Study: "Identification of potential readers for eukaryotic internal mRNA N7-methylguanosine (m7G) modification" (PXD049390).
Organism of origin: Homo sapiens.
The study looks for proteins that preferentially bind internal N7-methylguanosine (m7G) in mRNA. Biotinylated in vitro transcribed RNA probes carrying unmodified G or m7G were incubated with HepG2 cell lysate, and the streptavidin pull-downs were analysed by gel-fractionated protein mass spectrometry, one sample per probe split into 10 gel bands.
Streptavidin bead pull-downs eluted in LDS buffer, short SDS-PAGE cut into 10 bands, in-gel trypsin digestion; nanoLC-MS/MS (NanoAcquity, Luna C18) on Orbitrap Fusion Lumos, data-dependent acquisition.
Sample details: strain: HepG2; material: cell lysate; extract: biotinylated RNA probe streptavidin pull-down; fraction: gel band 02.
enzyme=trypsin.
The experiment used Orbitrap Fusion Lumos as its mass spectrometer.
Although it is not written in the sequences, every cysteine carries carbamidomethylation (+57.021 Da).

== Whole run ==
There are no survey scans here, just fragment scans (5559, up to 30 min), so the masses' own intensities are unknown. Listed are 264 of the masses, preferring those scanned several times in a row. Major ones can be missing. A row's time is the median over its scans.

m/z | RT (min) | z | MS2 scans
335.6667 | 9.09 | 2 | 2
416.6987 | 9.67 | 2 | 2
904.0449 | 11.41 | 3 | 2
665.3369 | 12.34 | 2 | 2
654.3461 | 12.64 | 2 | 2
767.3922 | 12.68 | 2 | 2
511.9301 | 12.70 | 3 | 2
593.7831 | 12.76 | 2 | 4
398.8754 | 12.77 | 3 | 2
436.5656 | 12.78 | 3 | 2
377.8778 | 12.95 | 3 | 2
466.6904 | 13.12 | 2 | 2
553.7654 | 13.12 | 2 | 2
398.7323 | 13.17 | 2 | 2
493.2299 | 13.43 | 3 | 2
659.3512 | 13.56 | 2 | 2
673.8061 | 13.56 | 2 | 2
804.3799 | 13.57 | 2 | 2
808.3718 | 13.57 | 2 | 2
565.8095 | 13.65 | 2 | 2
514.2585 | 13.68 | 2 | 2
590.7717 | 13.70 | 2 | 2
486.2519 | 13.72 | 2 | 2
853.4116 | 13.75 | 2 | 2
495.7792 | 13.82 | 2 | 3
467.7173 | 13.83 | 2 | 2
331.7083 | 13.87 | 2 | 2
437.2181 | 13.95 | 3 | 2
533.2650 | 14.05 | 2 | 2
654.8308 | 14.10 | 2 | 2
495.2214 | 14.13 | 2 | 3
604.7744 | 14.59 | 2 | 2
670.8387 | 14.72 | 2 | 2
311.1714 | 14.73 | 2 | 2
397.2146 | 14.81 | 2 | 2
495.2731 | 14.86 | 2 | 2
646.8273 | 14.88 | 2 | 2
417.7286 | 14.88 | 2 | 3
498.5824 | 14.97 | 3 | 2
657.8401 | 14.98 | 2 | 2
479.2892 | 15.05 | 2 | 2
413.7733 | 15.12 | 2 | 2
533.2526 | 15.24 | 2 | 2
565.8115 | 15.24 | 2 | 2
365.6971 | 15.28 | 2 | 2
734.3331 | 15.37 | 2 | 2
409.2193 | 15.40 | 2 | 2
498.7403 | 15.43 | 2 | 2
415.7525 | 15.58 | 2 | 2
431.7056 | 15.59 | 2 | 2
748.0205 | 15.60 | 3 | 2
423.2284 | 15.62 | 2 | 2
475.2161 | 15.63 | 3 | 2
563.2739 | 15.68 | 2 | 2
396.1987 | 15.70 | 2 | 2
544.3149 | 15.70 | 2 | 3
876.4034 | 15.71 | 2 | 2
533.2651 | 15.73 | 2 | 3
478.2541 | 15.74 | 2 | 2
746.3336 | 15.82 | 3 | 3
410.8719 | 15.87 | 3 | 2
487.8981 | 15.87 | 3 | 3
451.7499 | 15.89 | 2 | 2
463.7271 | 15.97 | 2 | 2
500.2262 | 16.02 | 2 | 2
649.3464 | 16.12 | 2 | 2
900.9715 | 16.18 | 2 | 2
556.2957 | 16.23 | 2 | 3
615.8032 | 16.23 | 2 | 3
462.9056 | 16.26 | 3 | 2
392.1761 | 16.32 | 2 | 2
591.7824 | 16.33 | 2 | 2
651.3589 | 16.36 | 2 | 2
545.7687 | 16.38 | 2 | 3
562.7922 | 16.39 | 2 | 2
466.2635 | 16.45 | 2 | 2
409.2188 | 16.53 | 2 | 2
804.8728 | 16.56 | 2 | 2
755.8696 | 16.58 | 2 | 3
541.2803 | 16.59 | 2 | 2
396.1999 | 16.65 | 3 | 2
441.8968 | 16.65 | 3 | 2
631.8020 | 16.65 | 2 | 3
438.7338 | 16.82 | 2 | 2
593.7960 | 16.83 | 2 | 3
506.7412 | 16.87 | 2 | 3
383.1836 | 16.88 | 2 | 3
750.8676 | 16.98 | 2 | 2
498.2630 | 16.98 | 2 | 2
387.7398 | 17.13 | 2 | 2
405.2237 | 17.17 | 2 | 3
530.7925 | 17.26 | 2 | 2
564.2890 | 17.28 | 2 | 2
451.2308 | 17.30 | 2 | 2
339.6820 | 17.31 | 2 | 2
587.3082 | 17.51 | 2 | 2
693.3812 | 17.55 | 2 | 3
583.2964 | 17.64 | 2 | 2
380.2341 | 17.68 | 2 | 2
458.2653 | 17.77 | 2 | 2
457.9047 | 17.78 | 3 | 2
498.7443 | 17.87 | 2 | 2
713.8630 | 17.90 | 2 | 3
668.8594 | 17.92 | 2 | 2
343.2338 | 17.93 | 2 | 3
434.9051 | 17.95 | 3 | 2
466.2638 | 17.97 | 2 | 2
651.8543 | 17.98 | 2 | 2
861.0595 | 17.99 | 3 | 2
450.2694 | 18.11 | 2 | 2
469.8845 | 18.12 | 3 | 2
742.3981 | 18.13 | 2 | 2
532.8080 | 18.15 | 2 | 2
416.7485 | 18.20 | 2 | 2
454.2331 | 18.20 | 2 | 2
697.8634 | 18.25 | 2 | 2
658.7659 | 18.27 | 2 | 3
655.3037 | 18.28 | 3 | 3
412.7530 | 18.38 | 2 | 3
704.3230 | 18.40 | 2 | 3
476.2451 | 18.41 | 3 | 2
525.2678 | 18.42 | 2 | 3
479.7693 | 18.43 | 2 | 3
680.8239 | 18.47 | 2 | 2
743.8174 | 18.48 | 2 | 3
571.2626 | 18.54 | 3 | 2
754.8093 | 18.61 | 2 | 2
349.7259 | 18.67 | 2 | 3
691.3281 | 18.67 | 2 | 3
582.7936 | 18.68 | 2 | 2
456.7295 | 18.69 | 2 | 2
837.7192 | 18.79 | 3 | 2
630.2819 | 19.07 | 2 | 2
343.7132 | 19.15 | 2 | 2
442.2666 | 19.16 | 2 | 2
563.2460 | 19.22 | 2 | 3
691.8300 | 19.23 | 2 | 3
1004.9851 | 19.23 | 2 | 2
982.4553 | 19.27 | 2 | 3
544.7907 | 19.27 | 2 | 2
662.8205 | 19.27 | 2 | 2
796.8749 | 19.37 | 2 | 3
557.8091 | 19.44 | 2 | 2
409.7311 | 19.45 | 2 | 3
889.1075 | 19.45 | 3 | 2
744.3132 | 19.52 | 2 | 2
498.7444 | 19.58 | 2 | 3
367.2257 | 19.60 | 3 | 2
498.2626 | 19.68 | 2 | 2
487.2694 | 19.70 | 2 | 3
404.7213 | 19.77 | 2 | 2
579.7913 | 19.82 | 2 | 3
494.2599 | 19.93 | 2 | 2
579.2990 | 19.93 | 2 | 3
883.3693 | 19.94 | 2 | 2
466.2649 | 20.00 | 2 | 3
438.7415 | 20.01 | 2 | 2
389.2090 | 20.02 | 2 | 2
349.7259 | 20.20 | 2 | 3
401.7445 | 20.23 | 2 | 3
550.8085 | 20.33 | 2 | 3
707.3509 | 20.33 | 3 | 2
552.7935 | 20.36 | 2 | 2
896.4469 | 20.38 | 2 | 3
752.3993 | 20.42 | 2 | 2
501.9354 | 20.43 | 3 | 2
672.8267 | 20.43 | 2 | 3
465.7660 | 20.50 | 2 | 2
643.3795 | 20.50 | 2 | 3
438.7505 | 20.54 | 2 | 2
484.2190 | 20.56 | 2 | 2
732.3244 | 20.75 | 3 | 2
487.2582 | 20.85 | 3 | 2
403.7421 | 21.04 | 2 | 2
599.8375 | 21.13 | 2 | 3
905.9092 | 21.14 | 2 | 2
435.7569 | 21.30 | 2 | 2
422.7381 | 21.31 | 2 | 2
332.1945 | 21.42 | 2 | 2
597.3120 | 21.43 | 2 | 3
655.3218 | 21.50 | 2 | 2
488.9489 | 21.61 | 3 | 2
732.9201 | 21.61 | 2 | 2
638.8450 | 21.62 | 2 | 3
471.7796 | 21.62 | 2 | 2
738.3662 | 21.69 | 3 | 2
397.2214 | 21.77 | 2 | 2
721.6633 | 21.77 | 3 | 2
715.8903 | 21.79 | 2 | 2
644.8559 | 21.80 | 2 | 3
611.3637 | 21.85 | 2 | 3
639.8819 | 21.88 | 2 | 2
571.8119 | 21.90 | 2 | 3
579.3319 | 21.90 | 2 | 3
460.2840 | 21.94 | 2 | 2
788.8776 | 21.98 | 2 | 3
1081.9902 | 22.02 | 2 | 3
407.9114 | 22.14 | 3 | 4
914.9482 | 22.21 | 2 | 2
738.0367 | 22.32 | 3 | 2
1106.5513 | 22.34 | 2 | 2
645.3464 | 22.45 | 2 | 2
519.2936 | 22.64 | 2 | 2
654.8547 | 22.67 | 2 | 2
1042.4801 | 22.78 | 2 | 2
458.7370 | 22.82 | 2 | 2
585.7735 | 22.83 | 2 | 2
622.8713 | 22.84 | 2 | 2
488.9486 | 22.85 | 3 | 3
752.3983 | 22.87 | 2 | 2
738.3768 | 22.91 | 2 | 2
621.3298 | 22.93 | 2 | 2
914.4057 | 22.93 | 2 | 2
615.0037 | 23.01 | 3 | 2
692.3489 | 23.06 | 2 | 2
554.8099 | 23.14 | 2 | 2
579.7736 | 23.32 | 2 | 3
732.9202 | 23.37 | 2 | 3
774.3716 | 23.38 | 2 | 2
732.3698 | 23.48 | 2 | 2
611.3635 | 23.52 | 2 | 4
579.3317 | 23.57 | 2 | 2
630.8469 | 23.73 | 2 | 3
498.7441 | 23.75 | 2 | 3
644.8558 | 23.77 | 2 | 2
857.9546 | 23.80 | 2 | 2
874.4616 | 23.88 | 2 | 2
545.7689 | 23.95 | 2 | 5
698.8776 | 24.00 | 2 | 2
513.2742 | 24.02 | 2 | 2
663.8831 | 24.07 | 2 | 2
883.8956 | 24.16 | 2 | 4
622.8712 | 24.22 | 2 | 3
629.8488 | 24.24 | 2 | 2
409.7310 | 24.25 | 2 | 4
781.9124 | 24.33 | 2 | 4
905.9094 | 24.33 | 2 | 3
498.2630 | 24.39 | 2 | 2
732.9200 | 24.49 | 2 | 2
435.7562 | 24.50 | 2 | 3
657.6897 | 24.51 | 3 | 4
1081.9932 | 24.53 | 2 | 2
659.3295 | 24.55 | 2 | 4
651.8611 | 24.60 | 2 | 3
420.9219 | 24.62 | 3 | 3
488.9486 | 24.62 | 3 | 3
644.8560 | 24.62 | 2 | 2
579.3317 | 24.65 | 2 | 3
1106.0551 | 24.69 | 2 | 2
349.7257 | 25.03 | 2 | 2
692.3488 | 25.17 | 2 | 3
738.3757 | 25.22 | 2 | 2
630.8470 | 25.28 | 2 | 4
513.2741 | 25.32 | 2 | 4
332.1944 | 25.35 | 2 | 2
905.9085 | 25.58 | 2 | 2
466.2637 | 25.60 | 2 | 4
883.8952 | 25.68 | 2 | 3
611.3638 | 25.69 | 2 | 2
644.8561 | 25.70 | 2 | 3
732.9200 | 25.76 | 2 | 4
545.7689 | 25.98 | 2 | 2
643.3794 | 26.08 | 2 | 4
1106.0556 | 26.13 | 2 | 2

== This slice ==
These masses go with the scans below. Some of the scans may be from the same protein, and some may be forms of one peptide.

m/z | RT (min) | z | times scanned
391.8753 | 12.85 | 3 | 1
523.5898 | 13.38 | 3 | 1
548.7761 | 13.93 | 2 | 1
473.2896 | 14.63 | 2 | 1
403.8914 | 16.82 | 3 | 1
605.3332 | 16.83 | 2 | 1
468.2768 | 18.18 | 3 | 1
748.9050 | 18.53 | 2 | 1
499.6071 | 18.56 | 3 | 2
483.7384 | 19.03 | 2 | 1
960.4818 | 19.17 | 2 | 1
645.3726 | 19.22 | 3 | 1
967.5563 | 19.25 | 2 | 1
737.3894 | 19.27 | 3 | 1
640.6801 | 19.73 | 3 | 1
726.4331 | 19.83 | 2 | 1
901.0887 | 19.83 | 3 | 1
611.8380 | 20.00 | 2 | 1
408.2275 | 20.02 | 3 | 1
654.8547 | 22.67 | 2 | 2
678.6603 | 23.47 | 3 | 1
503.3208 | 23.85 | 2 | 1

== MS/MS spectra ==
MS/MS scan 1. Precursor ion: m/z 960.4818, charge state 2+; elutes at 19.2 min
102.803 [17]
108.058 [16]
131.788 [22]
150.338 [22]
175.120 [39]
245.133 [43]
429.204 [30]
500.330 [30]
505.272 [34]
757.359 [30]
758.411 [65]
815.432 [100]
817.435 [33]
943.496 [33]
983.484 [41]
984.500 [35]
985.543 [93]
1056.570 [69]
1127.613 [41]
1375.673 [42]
Hits:
1. LMATQM[+15.9949]TAAGLGPGVEQTK, 90%
Fragment assignments: 505.272 is y4; 758.411 is y7; 815.432 is y8; 985.543 is y10; 1056.570 is y11; 1127.613 is y12; 1375.673 is y14; 245.133 is b2

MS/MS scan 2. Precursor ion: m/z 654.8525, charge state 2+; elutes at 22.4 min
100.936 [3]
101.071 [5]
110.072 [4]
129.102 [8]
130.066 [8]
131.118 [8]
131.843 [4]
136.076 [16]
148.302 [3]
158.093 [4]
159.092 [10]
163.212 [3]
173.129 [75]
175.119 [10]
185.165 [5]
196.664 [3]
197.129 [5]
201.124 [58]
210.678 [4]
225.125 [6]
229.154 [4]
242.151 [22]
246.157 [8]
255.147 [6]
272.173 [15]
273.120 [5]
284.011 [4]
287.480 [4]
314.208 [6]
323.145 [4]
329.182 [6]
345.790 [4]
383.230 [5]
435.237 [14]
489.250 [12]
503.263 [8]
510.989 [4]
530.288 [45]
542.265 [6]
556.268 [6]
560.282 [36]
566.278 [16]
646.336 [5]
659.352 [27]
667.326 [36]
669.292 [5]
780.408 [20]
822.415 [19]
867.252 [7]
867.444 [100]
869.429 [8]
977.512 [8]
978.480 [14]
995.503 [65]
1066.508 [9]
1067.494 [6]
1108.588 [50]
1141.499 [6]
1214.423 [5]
Hits:
1. TVIQSLTMYPR, 99%
Fragment assignments: 175.119 is y1; 272.173 is y2; 435.237 is y3; 566.278 is y4; 667.326 is y5; 780.408 is y6; 867.444 is y7; 995.503 is y8; 1108.588 is y9; 201.124 is b2; 314.208 is b3; 158.093 is y1-NH3; 255.147 is y2-NH3; 978.480 is y8-NH3; 489.250 is y8-H2O 2+; 173.129 is a2; 646.336 is precursor-NH3 2+; 242.151 is int IQ; 329.182 is int IQS; 101.071 is imm(Q); 136.076 is imm(Y)
Apparently also in the isolation window: NAHSATTWSGQYVGGAEAR, charge 3, m/z 654.97; its peaks: 246.157 is y2; 323.145 is b3; 503.263 is y5; 560.282 is y6; 659.352 is y7; 822.415 is y8

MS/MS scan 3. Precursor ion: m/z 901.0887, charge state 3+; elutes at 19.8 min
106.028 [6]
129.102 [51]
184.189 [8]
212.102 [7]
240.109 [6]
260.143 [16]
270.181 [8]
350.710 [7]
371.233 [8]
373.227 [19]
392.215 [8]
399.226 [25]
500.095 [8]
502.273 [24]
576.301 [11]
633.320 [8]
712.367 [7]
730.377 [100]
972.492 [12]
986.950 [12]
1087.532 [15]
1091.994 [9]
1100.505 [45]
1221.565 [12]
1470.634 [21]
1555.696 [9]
Hits:
1. MKLEPNLGEDDEDKDLEPGPSGTSK, 90%
Fragment assignments: 392.215 is y4; 576.301 is y6; 633.320 is y7; 730.377 is y8; 972.492 is y10; 1087.532 is y11; 1100.505 is y21 2+; 1221.565 is y23 2+; 260.143 is b2; 373.227 is b3; 502.273 is b4; 129.102 is y1-H2O; 712.367 is y8-H2O; 1091.994 is y21-NH3 2+; 212.102 is int PN; 371.233 is int KLE

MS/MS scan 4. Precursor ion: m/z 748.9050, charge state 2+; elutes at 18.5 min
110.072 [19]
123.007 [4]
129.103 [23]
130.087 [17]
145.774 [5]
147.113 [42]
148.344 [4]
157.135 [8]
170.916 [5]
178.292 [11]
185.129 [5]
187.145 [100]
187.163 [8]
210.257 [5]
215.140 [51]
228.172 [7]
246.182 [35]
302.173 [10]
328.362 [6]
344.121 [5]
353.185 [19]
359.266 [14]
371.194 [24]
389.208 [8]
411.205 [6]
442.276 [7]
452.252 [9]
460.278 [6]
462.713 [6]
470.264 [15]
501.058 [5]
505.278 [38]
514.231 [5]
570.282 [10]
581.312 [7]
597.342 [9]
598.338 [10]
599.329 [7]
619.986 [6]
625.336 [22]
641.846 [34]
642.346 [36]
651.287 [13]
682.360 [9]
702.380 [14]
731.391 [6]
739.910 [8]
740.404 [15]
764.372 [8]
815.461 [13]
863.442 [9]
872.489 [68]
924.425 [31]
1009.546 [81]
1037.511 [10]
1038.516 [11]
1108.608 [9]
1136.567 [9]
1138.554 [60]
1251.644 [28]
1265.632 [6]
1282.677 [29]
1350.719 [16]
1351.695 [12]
Hits:
1. TISSVHGLNNDIVK, 99%
Fragment assignments: 147.113 is y1; 246.182 is y2; 359.266 is y3; 702.380 is y6; 815.461 is y7; 872.489 is y8; 1009.546 is y9; 505.278 is y9 2+; 1108.608 is y10; 598.338 is y11 2+; 1282.677 is y12; 641.846 is y12 2+; 215.140 is b2; 302.173 is b3; 389.208 is b4; 625.336 is b6; 682.360 is b7; 1138.554 is b11; 1251.644 is b12; 1350.719 is b13; 129.103 is y1-H2O; 130.087 is y1-NH3; 228.172 is y2-H2O; 1265.632 is y12-NH3; 371.194 is b4-H2O; 470.264 is b5-H2O; 187.145 is a2; 597.342 is a6; 739.910 is precursor-H2O 2+; 740.404 is precursor-NH3 2+; 344.121 is int NND; 110.072 is imm(H); 642.346 is y12 2+ isotope

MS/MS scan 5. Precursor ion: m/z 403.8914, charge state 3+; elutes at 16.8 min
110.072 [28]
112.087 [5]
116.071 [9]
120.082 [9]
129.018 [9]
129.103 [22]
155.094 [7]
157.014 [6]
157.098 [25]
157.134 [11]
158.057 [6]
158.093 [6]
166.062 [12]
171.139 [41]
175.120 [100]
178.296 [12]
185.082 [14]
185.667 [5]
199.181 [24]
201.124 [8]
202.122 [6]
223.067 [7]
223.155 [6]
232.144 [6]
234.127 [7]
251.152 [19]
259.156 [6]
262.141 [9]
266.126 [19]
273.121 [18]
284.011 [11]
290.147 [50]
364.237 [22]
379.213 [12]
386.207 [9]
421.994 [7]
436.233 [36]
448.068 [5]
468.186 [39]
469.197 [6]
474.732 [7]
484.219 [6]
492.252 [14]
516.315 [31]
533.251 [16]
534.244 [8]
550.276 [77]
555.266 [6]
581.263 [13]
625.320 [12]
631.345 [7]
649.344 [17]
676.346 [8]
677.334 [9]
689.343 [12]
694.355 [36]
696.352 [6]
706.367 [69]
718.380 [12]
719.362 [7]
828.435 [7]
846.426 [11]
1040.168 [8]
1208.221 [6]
Hits:
1. LIHQSDIIDR, 99%
Fragment assignments: 175.120 is y1; 290.147 is y2; 202.122 is y3 2+; 516.315 is y4; 631.345 is y5; 718.380 is y6; 846.426 is y7; 492.252 is y8 2+; 364.237 is b3; 694.355 is b6; 158.093 is y1-NH3; 273.121 is y2-NH3; 386.207 is y3-NH3; 828.435 is y7-H2O; 676.346 is b6-H2O; 677.334 is b6-NH3; 199.181 is a2; 379.213 is int IHQ; 468.186 is int HQSD; 110.072 is imm(H); 112.087 is imm(R-NH3)

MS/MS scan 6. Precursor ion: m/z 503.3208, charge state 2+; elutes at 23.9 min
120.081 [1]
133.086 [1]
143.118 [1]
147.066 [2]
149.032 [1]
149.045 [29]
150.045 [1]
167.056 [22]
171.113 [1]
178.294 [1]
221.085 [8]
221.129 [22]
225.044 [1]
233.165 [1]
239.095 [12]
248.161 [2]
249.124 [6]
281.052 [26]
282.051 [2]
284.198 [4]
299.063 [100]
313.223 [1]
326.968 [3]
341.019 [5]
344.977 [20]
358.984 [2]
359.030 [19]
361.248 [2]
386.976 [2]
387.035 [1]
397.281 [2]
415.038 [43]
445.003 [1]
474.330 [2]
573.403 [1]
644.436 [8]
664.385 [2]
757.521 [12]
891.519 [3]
Hits:
1. TFIAVLLTK, 90%
Fragment assignments: 248.161 is y2; 361.248 is y3; 474.330 is y4; 573.403 is y5; 644.436 is y6; 757.521 is y7; 249.124 is b2; 221.129 is a2; 120.081 is imm(F)

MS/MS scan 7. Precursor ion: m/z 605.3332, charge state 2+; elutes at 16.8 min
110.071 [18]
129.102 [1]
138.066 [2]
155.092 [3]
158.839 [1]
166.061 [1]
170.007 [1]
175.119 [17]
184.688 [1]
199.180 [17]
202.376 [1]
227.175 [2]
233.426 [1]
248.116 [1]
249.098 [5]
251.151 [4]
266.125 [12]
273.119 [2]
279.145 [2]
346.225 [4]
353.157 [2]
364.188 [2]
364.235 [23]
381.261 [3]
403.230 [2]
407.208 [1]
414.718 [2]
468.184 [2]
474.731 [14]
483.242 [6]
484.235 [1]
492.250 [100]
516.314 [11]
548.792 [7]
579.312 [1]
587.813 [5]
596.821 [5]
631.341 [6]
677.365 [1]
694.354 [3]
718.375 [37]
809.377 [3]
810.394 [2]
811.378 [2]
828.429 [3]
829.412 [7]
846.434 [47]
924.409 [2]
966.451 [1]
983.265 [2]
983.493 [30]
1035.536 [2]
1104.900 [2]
Same neutral mass as scan 5, at another charge and at about the same time. Shared peaks include that scan's b3, b6, y1, y4, y5, y6, y7 and y8 2+.
Hits:
1. LIHQSDIIDR, 99%
Fragment assignments: 175.119 is y1; 403.230 is y3; 516.314 is y4; 631.341 is y5; 718.375 is y6; 846.434 is y7; 983.493 is y8; 492.250 is y8 2+; 548.792 is y9 2+; 227.175 is b2; 364.235 is b3; 694.354 is b6; 273.119 is y2-NH3; 828.429 is y7-H2O; 829.412 is y7-NH3; 414.718 is y7-H2O 2+; 483.242 is y8-H2O 2+; 346.225 is b3-H2O; 199.180 is a2; 596.821 is precursor-NH3 2+; 251.151 is int IH; 266.125 is int HQ; 353.157 is int HQS; 468.184 is int HQSD; 110.071 is imm(H)

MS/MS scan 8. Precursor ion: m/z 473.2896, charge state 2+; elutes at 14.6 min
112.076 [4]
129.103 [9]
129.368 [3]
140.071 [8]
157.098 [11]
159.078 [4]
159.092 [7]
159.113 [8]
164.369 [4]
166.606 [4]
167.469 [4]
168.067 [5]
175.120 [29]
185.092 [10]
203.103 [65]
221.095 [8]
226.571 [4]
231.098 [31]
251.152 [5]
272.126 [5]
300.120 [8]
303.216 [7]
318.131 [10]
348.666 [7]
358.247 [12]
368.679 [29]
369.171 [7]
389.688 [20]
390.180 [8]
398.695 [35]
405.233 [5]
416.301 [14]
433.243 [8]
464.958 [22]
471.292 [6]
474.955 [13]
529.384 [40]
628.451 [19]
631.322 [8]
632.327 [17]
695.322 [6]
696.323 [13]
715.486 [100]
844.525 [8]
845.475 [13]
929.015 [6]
Hits:
1. TESVLIKR, 99%
Fragment assignments: 175.120 is y1; 303.216 is y2; 416.301 is y3; 529.384 is y4; 628.451 is y5; 715.486 is y6; 358.247 is y6 2+; 844.525 is y7; 231.098 is b2; 318.131 is b3; 300.120 is b3-H2O; 203.103 is a2

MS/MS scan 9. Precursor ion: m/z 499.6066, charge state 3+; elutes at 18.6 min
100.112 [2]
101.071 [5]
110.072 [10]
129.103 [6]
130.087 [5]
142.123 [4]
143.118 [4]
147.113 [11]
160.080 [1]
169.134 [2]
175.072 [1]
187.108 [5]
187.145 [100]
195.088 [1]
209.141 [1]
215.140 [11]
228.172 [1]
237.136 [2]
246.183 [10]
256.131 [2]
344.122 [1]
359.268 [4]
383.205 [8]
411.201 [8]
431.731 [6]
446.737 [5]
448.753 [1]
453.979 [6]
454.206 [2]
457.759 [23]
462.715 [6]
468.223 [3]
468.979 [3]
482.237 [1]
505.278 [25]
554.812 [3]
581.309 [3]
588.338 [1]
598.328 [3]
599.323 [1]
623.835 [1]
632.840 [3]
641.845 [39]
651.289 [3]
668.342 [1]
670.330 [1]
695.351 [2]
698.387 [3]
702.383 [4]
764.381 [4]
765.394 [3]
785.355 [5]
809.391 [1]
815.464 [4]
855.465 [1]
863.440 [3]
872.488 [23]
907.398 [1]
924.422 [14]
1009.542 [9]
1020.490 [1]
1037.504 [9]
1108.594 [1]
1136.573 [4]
Same neutral mass as scan 4, at another charge and at about the same time. The peaks in common include scan 4's y3, y6, y7, y8, y9, y9 2+, y11 2+ and y12 2+.
Hits:
1. TISSVHGLNNDIVK, 99%
Fragment assignments: 147.113 is y1; 246.183 is y2; 359.268 is y3; 588.338 is y5; 702.383 is y6; 815.464 is y7; 872.488 is y8; 1009.542 is y9; 505.278 is y9 2+; 554.812 is y10 2+; 598.328 is y11 2+; 641.845 is y12 2+; 698.387 is y13 2+; 215.140 is b2; 129.103 is y1-H2O; 130.087 is y1-NH3; 228.172 is y2-H2O; 855.465 is y8-NH3; 632.840 is y12-H2O 2+; 446.737 is b9-NH3 2+; 187.145 is a2; 175.072 is int SS; 187.108 is int SV; 195.088 is int HG; 209.141 is int VH-CO; 237.136 is int VH; 344.122 is int NND; 411.201 is int SSVH; 110.072 is imm(H)

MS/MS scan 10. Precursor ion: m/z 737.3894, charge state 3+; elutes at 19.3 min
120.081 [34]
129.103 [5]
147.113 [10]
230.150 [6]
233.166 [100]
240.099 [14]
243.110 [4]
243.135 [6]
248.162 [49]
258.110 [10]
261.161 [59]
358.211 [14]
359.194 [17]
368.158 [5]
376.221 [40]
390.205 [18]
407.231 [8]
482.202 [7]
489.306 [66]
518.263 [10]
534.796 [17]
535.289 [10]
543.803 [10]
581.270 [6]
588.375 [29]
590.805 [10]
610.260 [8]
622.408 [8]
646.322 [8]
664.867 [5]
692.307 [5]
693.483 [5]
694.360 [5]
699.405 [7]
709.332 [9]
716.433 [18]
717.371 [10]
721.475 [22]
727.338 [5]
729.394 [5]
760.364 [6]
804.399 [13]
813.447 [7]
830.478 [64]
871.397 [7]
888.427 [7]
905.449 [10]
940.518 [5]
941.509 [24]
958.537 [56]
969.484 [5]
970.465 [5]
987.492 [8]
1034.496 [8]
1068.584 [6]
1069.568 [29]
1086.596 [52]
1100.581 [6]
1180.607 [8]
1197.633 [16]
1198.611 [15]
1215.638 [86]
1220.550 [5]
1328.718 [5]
Hits:
1. VRGPIVVPTAGEETSGNSGNLR, 90%
Fragment assignments: 717.371 is y7; 804.399 is y8; 905.449 is y9; 1034.496 is y10; 1220.550 is y12; 622.408 is b6; 721.475 is b7; 888.427 is y9-NH3; 969.484 is y20-NH3 2+; 120.081 is b2-NH3 2+; 693.483 is a7

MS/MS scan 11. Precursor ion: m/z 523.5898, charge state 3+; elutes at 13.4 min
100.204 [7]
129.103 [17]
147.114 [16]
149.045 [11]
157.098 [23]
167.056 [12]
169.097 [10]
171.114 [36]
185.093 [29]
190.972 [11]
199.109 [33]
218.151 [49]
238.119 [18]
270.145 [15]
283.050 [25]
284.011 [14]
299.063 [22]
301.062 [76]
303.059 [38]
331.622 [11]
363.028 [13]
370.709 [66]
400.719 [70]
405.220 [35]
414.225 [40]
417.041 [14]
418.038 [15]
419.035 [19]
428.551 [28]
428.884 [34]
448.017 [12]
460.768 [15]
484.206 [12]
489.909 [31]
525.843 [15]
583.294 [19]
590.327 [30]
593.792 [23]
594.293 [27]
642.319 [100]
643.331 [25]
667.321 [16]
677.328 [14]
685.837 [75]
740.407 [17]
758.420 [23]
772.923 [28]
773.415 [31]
Hits:
1. TPSPAAEDAREPEAK, 90%
Fragment assignments: 147.114 is y1; 218.151 is y2; 400.719 is y7 2+; 593.792 is y11 2+; 642.319 is y12 2+; 428.551 is y12 3+; 685.837 is y13 2+; 489.909 is y14 3+; 199.109 is b2; 129.103 is y1-H2O; 677.328 is y13-NH3 2+; 171.114 is a2; 484.206 is int PAAED; 428.884 is y12 3+ isotope; 594.293 is y11 2+ isotope

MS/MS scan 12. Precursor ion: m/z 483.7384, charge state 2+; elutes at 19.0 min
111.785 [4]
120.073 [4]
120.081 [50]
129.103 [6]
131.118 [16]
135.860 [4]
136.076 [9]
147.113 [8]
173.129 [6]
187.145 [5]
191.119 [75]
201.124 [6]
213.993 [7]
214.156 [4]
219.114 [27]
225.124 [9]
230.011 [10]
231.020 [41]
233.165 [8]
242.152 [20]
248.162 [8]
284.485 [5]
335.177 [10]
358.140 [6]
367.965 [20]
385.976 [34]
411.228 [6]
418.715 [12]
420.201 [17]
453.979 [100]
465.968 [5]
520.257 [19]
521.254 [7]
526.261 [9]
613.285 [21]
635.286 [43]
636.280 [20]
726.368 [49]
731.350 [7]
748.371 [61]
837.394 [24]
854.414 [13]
Hits:
1. AFIDANGMK, 99%
Fragment assignments: 147.113 is y1; 335.177 is y3; 520.257 is y5; 635.286 is y6; 748.371 is y7; 219.114 is b2; 129.103 is y1-H2O; 731.350 is y7-NH3; 191.119 is a2; 358.140 is int DANG; 120.081 is imm(F)

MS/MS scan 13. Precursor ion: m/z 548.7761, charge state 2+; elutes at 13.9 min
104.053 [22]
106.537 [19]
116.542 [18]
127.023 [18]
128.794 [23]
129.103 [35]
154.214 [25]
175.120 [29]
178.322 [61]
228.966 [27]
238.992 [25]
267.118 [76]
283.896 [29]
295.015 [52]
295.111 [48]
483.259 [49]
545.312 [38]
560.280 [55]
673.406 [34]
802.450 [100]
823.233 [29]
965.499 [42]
Hits:
1. MYEKEQLR, 99%
Fragment assignments: 175.120 is y1; 545.312 is y4; 673.406 is y5; 802.450 is y6; 965.499 is y7; 483.259 is y7 2+; 295.111 is b2; 267.118 is a2; 104.053 is imm(M)

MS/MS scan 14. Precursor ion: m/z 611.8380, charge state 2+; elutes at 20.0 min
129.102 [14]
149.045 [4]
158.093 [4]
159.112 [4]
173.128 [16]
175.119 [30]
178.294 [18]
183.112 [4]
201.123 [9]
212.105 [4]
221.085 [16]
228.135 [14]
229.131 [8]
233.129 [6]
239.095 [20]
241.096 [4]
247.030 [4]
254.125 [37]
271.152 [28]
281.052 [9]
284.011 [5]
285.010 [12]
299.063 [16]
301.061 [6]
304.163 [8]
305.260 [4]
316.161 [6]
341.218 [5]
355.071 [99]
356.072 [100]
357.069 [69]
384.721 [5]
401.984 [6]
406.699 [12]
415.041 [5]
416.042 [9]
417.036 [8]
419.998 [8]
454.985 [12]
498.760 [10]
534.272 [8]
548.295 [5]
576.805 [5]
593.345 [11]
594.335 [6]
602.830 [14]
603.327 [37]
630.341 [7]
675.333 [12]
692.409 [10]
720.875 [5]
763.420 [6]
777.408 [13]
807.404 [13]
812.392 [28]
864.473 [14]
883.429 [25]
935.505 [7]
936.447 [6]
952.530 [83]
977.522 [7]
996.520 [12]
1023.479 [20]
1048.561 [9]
Hits:
1. NRPYVFLSAR, 99%
Fragment assignments: 175.119 is y1; 593.345 is y5; 692.409 is y6; 952.530 is y8; 271.152 is b2; 630.341 is b5; 777.408 is b6; 977.522 is b8; 1048.561 is b9; 158.093 is y1-NH3; 229.131 is y2-NH3; 316.161 is y3-NH3; 935.505 is y8-NH3; 254.125 is b2-NH3; 602.830 is precursor-H2O 2+; 603.327 is precursor-NH3 2+

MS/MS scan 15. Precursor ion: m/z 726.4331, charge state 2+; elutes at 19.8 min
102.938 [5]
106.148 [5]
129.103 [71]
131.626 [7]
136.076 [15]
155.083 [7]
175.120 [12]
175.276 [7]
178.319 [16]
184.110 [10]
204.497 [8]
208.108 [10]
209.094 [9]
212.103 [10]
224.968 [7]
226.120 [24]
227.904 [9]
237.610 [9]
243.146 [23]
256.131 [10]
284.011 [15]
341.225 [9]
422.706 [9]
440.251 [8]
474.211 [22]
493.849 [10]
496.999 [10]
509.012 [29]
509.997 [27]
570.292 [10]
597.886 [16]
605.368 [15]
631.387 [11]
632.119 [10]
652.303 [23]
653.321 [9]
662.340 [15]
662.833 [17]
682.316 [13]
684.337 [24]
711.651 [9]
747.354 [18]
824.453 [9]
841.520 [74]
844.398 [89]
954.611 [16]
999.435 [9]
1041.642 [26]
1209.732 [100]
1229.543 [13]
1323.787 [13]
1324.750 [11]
Hits:
1. KNPASLPLTQAALK, 90%
Fragment assignments: 631.387 is y6; 841.520 is y8; 954.611 is y9; 1041.642 is y10; 1209.732 is y12; 605.368 is y12 2+; 1323.787 is y13; 243.146 is b2; 129.103 is y1-H2O; 226.120 is b2-NH3; 256.131 is int PAS

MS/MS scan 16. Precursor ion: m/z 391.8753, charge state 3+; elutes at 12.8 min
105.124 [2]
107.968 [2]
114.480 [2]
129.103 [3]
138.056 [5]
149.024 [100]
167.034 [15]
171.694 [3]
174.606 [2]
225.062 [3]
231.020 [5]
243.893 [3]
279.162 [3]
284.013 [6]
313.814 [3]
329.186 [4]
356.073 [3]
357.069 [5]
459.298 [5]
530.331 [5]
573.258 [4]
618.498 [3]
Hits:
1. KAEEDAALQAK, 90%
Fragment assignments: 459.298 is y4; 530.331 is y5; 329.186 is b3; 573.258 is b5; 129.103 is y1-H2O

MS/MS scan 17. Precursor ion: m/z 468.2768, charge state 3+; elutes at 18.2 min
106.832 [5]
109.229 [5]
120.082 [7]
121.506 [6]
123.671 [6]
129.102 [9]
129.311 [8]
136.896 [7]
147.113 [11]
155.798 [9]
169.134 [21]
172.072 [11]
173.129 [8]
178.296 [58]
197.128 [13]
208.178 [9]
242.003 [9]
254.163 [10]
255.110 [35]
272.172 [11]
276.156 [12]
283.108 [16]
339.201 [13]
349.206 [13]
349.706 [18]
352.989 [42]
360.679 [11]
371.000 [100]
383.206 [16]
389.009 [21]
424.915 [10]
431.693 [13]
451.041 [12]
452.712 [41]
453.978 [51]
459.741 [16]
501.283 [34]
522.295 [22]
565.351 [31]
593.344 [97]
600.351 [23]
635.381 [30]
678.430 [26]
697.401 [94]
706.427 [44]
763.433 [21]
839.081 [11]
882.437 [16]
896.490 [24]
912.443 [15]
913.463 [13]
Hits:
1. RPEPIIPVTQPR, 99%
Fragment assignments: 272.172 is y2; 501.283 is y4; 600.351 is y5; 697.401 is y6; 349.206 is y6 2+; 254.163 is b2; 383.206 is b3; 593.344 is b5; 706.427 is b6; 565.351 is a5; 678.430 is a6

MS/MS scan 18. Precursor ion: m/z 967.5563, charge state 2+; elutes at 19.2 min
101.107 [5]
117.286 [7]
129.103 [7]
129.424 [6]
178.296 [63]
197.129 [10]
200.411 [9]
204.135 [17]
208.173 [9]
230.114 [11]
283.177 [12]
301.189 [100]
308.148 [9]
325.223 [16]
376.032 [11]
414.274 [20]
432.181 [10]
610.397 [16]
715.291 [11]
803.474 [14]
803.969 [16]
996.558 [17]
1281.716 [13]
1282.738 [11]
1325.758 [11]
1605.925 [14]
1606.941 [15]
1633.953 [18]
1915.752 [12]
Hits:
1. AASVPVKGSLGQGTAPVLPGK, 90%
Fragment assignments: 204.135 is y2; 301.189 is y3; 414.274 is y4; 610.397 is y6; 1281.716 is y14; 1605.925 is y17; 803.474 is y17 2+; 230.114 is b3; 1633.953 is b18; 129.103 is y1-H2O; 283.177 is y3-H2O; 197.129 is int VP; 325.223 is int PVK; 101.107 is imm(K); 803.969 is y17 2+ isotope; 1606.941 is y17 isotope

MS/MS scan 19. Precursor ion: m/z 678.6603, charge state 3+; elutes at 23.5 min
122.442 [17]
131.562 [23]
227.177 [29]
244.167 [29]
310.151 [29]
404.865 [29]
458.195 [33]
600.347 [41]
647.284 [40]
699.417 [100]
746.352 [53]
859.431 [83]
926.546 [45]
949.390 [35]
Hits:
1. GM[+15.9949]GM[+15.9949]NSPELLLLVENCPK, 90%
Fragment assignments: 244.167 is y2; 647.284 is y5; 746.352 is y6; 859.431 is y7; 949.390 is b9; 227.177 is int LL

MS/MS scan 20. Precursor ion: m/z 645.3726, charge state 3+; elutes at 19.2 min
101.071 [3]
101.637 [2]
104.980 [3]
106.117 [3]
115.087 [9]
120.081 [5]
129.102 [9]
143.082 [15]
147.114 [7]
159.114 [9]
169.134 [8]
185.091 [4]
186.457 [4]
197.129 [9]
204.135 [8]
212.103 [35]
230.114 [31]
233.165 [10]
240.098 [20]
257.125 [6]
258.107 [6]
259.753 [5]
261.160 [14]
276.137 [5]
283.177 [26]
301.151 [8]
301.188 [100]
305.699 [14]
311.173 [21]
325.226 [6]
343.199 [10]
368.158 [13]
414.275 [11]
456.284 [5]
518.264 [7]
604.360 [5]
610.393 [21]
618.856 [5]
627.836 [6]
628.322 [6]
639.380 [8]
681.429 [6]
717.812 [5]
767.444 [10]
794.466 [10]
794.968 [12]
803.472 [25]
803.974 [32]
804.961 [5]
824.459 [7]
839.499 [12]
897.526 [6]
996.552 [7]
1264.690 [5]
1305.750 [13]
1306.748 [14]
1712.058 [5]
Same neutral mass as scan 18, in a different charge state and at about the same time. Shared peaks include that scan's b3, y2, y3, y4, y6 and y17 2+.
Hits:
1. AASVPVKGSLGQGTAPVLPGK, 99%
Fragment assignments: 147.114 is y1; 204.135 is y2; 301.188 is y3; 414.275 is y4; 610.393 is y6; 305.699 is y6 2+; 681.429 is y7; 839.499 is y9; 803.472 is y17 2+; 143.082 is b2; 230.114 is b3; 129.102 is y1-H2O; 283.177 is y3-H2O; 1264.690 is y14-NH3; 794.466 is y17-H2O 2+; 794.968 is y17-NH3 2+; 212.103 is b3-H2O; 311.173 is b4-H2O; 115.087 is a2; 639.380 is precursor-H2O 3+; 169.134 is int VP-CO; 197.129 is int VP; 325.226 is int PVK; 101.071 is imm(Q); 803.974 is y17 2+ isotope

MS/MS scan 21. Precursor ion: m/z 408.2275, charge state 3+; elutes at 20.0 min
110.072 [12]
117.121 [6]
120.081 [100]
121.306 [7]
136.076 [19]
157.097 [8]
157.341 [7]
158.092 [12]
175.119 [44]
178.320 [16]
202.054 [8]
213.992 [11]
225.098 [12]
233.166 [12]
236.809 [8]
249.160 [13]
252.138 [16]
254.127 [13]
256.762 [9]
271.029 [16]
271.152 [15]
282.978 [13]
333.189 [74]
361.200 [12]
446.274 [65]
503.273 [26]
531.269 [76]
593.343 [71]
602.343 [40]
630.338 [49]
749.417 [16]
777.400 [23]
Same neutral mass as scan 14, at another charge and at about the same time. Shared peaks include that scan's b2, b5, b6, y1 and y5.
Hits:
1. NRPYVFLSAR, 99%
Fragment assignments: 175.119 is y1; 333.189 is y3; 446.274 is y4; 593.343 is y5; 271.152 is b2; 531.269 is b4; 630.338 is b5; 777.400 is b6; 158.092 is y1-NH3; 254.127 is b2-NH3; 503.273 is a4; 602.343 is a5; 749.417 is a6; 120.081 is imm(F); 136.076 is imm(Y)

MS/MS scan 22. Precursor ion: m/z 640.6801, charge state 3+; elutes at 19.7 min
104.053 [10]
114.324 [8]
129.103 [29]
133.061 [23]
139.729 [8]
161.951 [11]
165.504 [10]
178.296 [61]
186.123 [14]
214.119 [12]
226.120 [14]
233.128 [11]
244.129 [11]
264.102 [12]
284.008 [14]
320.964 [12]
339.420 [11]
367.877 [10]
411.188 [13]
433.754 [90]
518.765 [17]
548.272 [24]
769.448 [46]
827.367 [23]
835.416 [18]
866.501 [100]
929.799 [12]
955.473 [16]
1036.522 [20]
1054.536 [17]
Hits:
1. CLHSLTDKVPPSPELVK, 90%
Fragment assignments: 769.448 is y7; 866.501 is y8; 433.754 is y8 2+; 411.188 is b3; 827.367 is b7; 955.473 is b8; 1054.536 is b9; 129.103 is y1-H2O; 1036.522 is b9-H2O; 518.765 is b9-H2O 2+; 244.129 is int DK

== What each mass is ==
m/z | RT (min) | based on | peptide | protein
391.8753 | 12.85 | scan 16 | KAEEDAALQAK | TCOF1
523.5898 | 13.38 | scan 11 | TPSPAAEDAREPEAK | SYMPK
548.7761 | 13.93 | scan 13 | MYEKEQLR | SYMPK
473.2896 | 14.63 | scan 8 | TESVLIKR | SYMPK
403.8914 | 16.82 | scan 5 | LIHQSDIIDR | AGTPBP1
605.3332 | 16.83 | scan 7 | LIHQSDIIDR | AGTPBP1
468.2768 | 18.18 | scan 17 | RPEPIIPVTQPR | SYMPK
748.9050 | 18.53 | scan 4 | TISSVHGLNNDIVK | AGTPBP1
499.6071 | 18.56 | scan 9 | TISSVHGLNNDIVK | AGTPBP1
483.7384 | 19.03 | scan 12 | AFIDANGMK | AGTPBP1
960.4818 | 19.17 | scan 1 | LMATQM[+15.9949]TAAGLGPGVEQTK | SYMPK
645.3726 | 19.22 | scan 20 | AASVPVKGSLGQGTAPVLPGK | TCOF1
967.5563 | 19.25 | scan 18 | AASVPVKGSLGQGTAPVLPGK | TCOF1
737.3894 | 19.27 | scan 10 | VRGPIVVPTAGEETSGNSGNLR | AGTPBP1
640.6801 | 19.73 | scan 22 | CLHSLTDKVPPSPELVK | SYMPK
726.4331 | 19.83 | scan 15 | KNPASLPLTQAALK | TCOF1
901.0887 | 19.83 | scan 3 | MKLEPNLGEDDEDKDLEPGPSGTSK | SYMPK
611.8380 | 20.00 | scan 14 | NRPYVFLSAR | AGTPBP1
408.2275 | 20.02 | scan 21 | NRPYVFLSAR | AGTPBP1
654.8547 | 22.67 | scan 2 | TVIQSLTMYPR | SYMPK
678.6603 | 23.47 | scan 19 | GM[+15.9949]GM[+15.9949]NSPELLLLVENCPK | SYMPK
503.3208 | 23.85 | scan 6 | TFIAVLLTK | DICER1

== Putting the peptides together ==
- Scans 1, 2, 3, 8, 11, 13, 17, 19 and 22: 9 peptides of Symplekin (SYMPK, Q92797). These scans cover residues 360-384, 452-470, 484-491, 522-533, 739-746, 833-850, 859-875, 1001-1011 and 1257-1271 of its 1274 residues.
- Scans 4, 5, 7, 9, 10, 12, 14 and 21: 5 peptides of Cytosolic carboxypeptidase 1 (AGTPBP1, Q9UPW5). These scans cover residues 288-296, 452-473, 519-532, 682-691 and 909-918 of its 1226 residues.
- Scans 15, 16, 18 and 20: 3 peptides of Treacle protein (TCOF1, Q13428). These scans cover residues 64-74, 726-746 and 1065-1078 of its 1488 residues.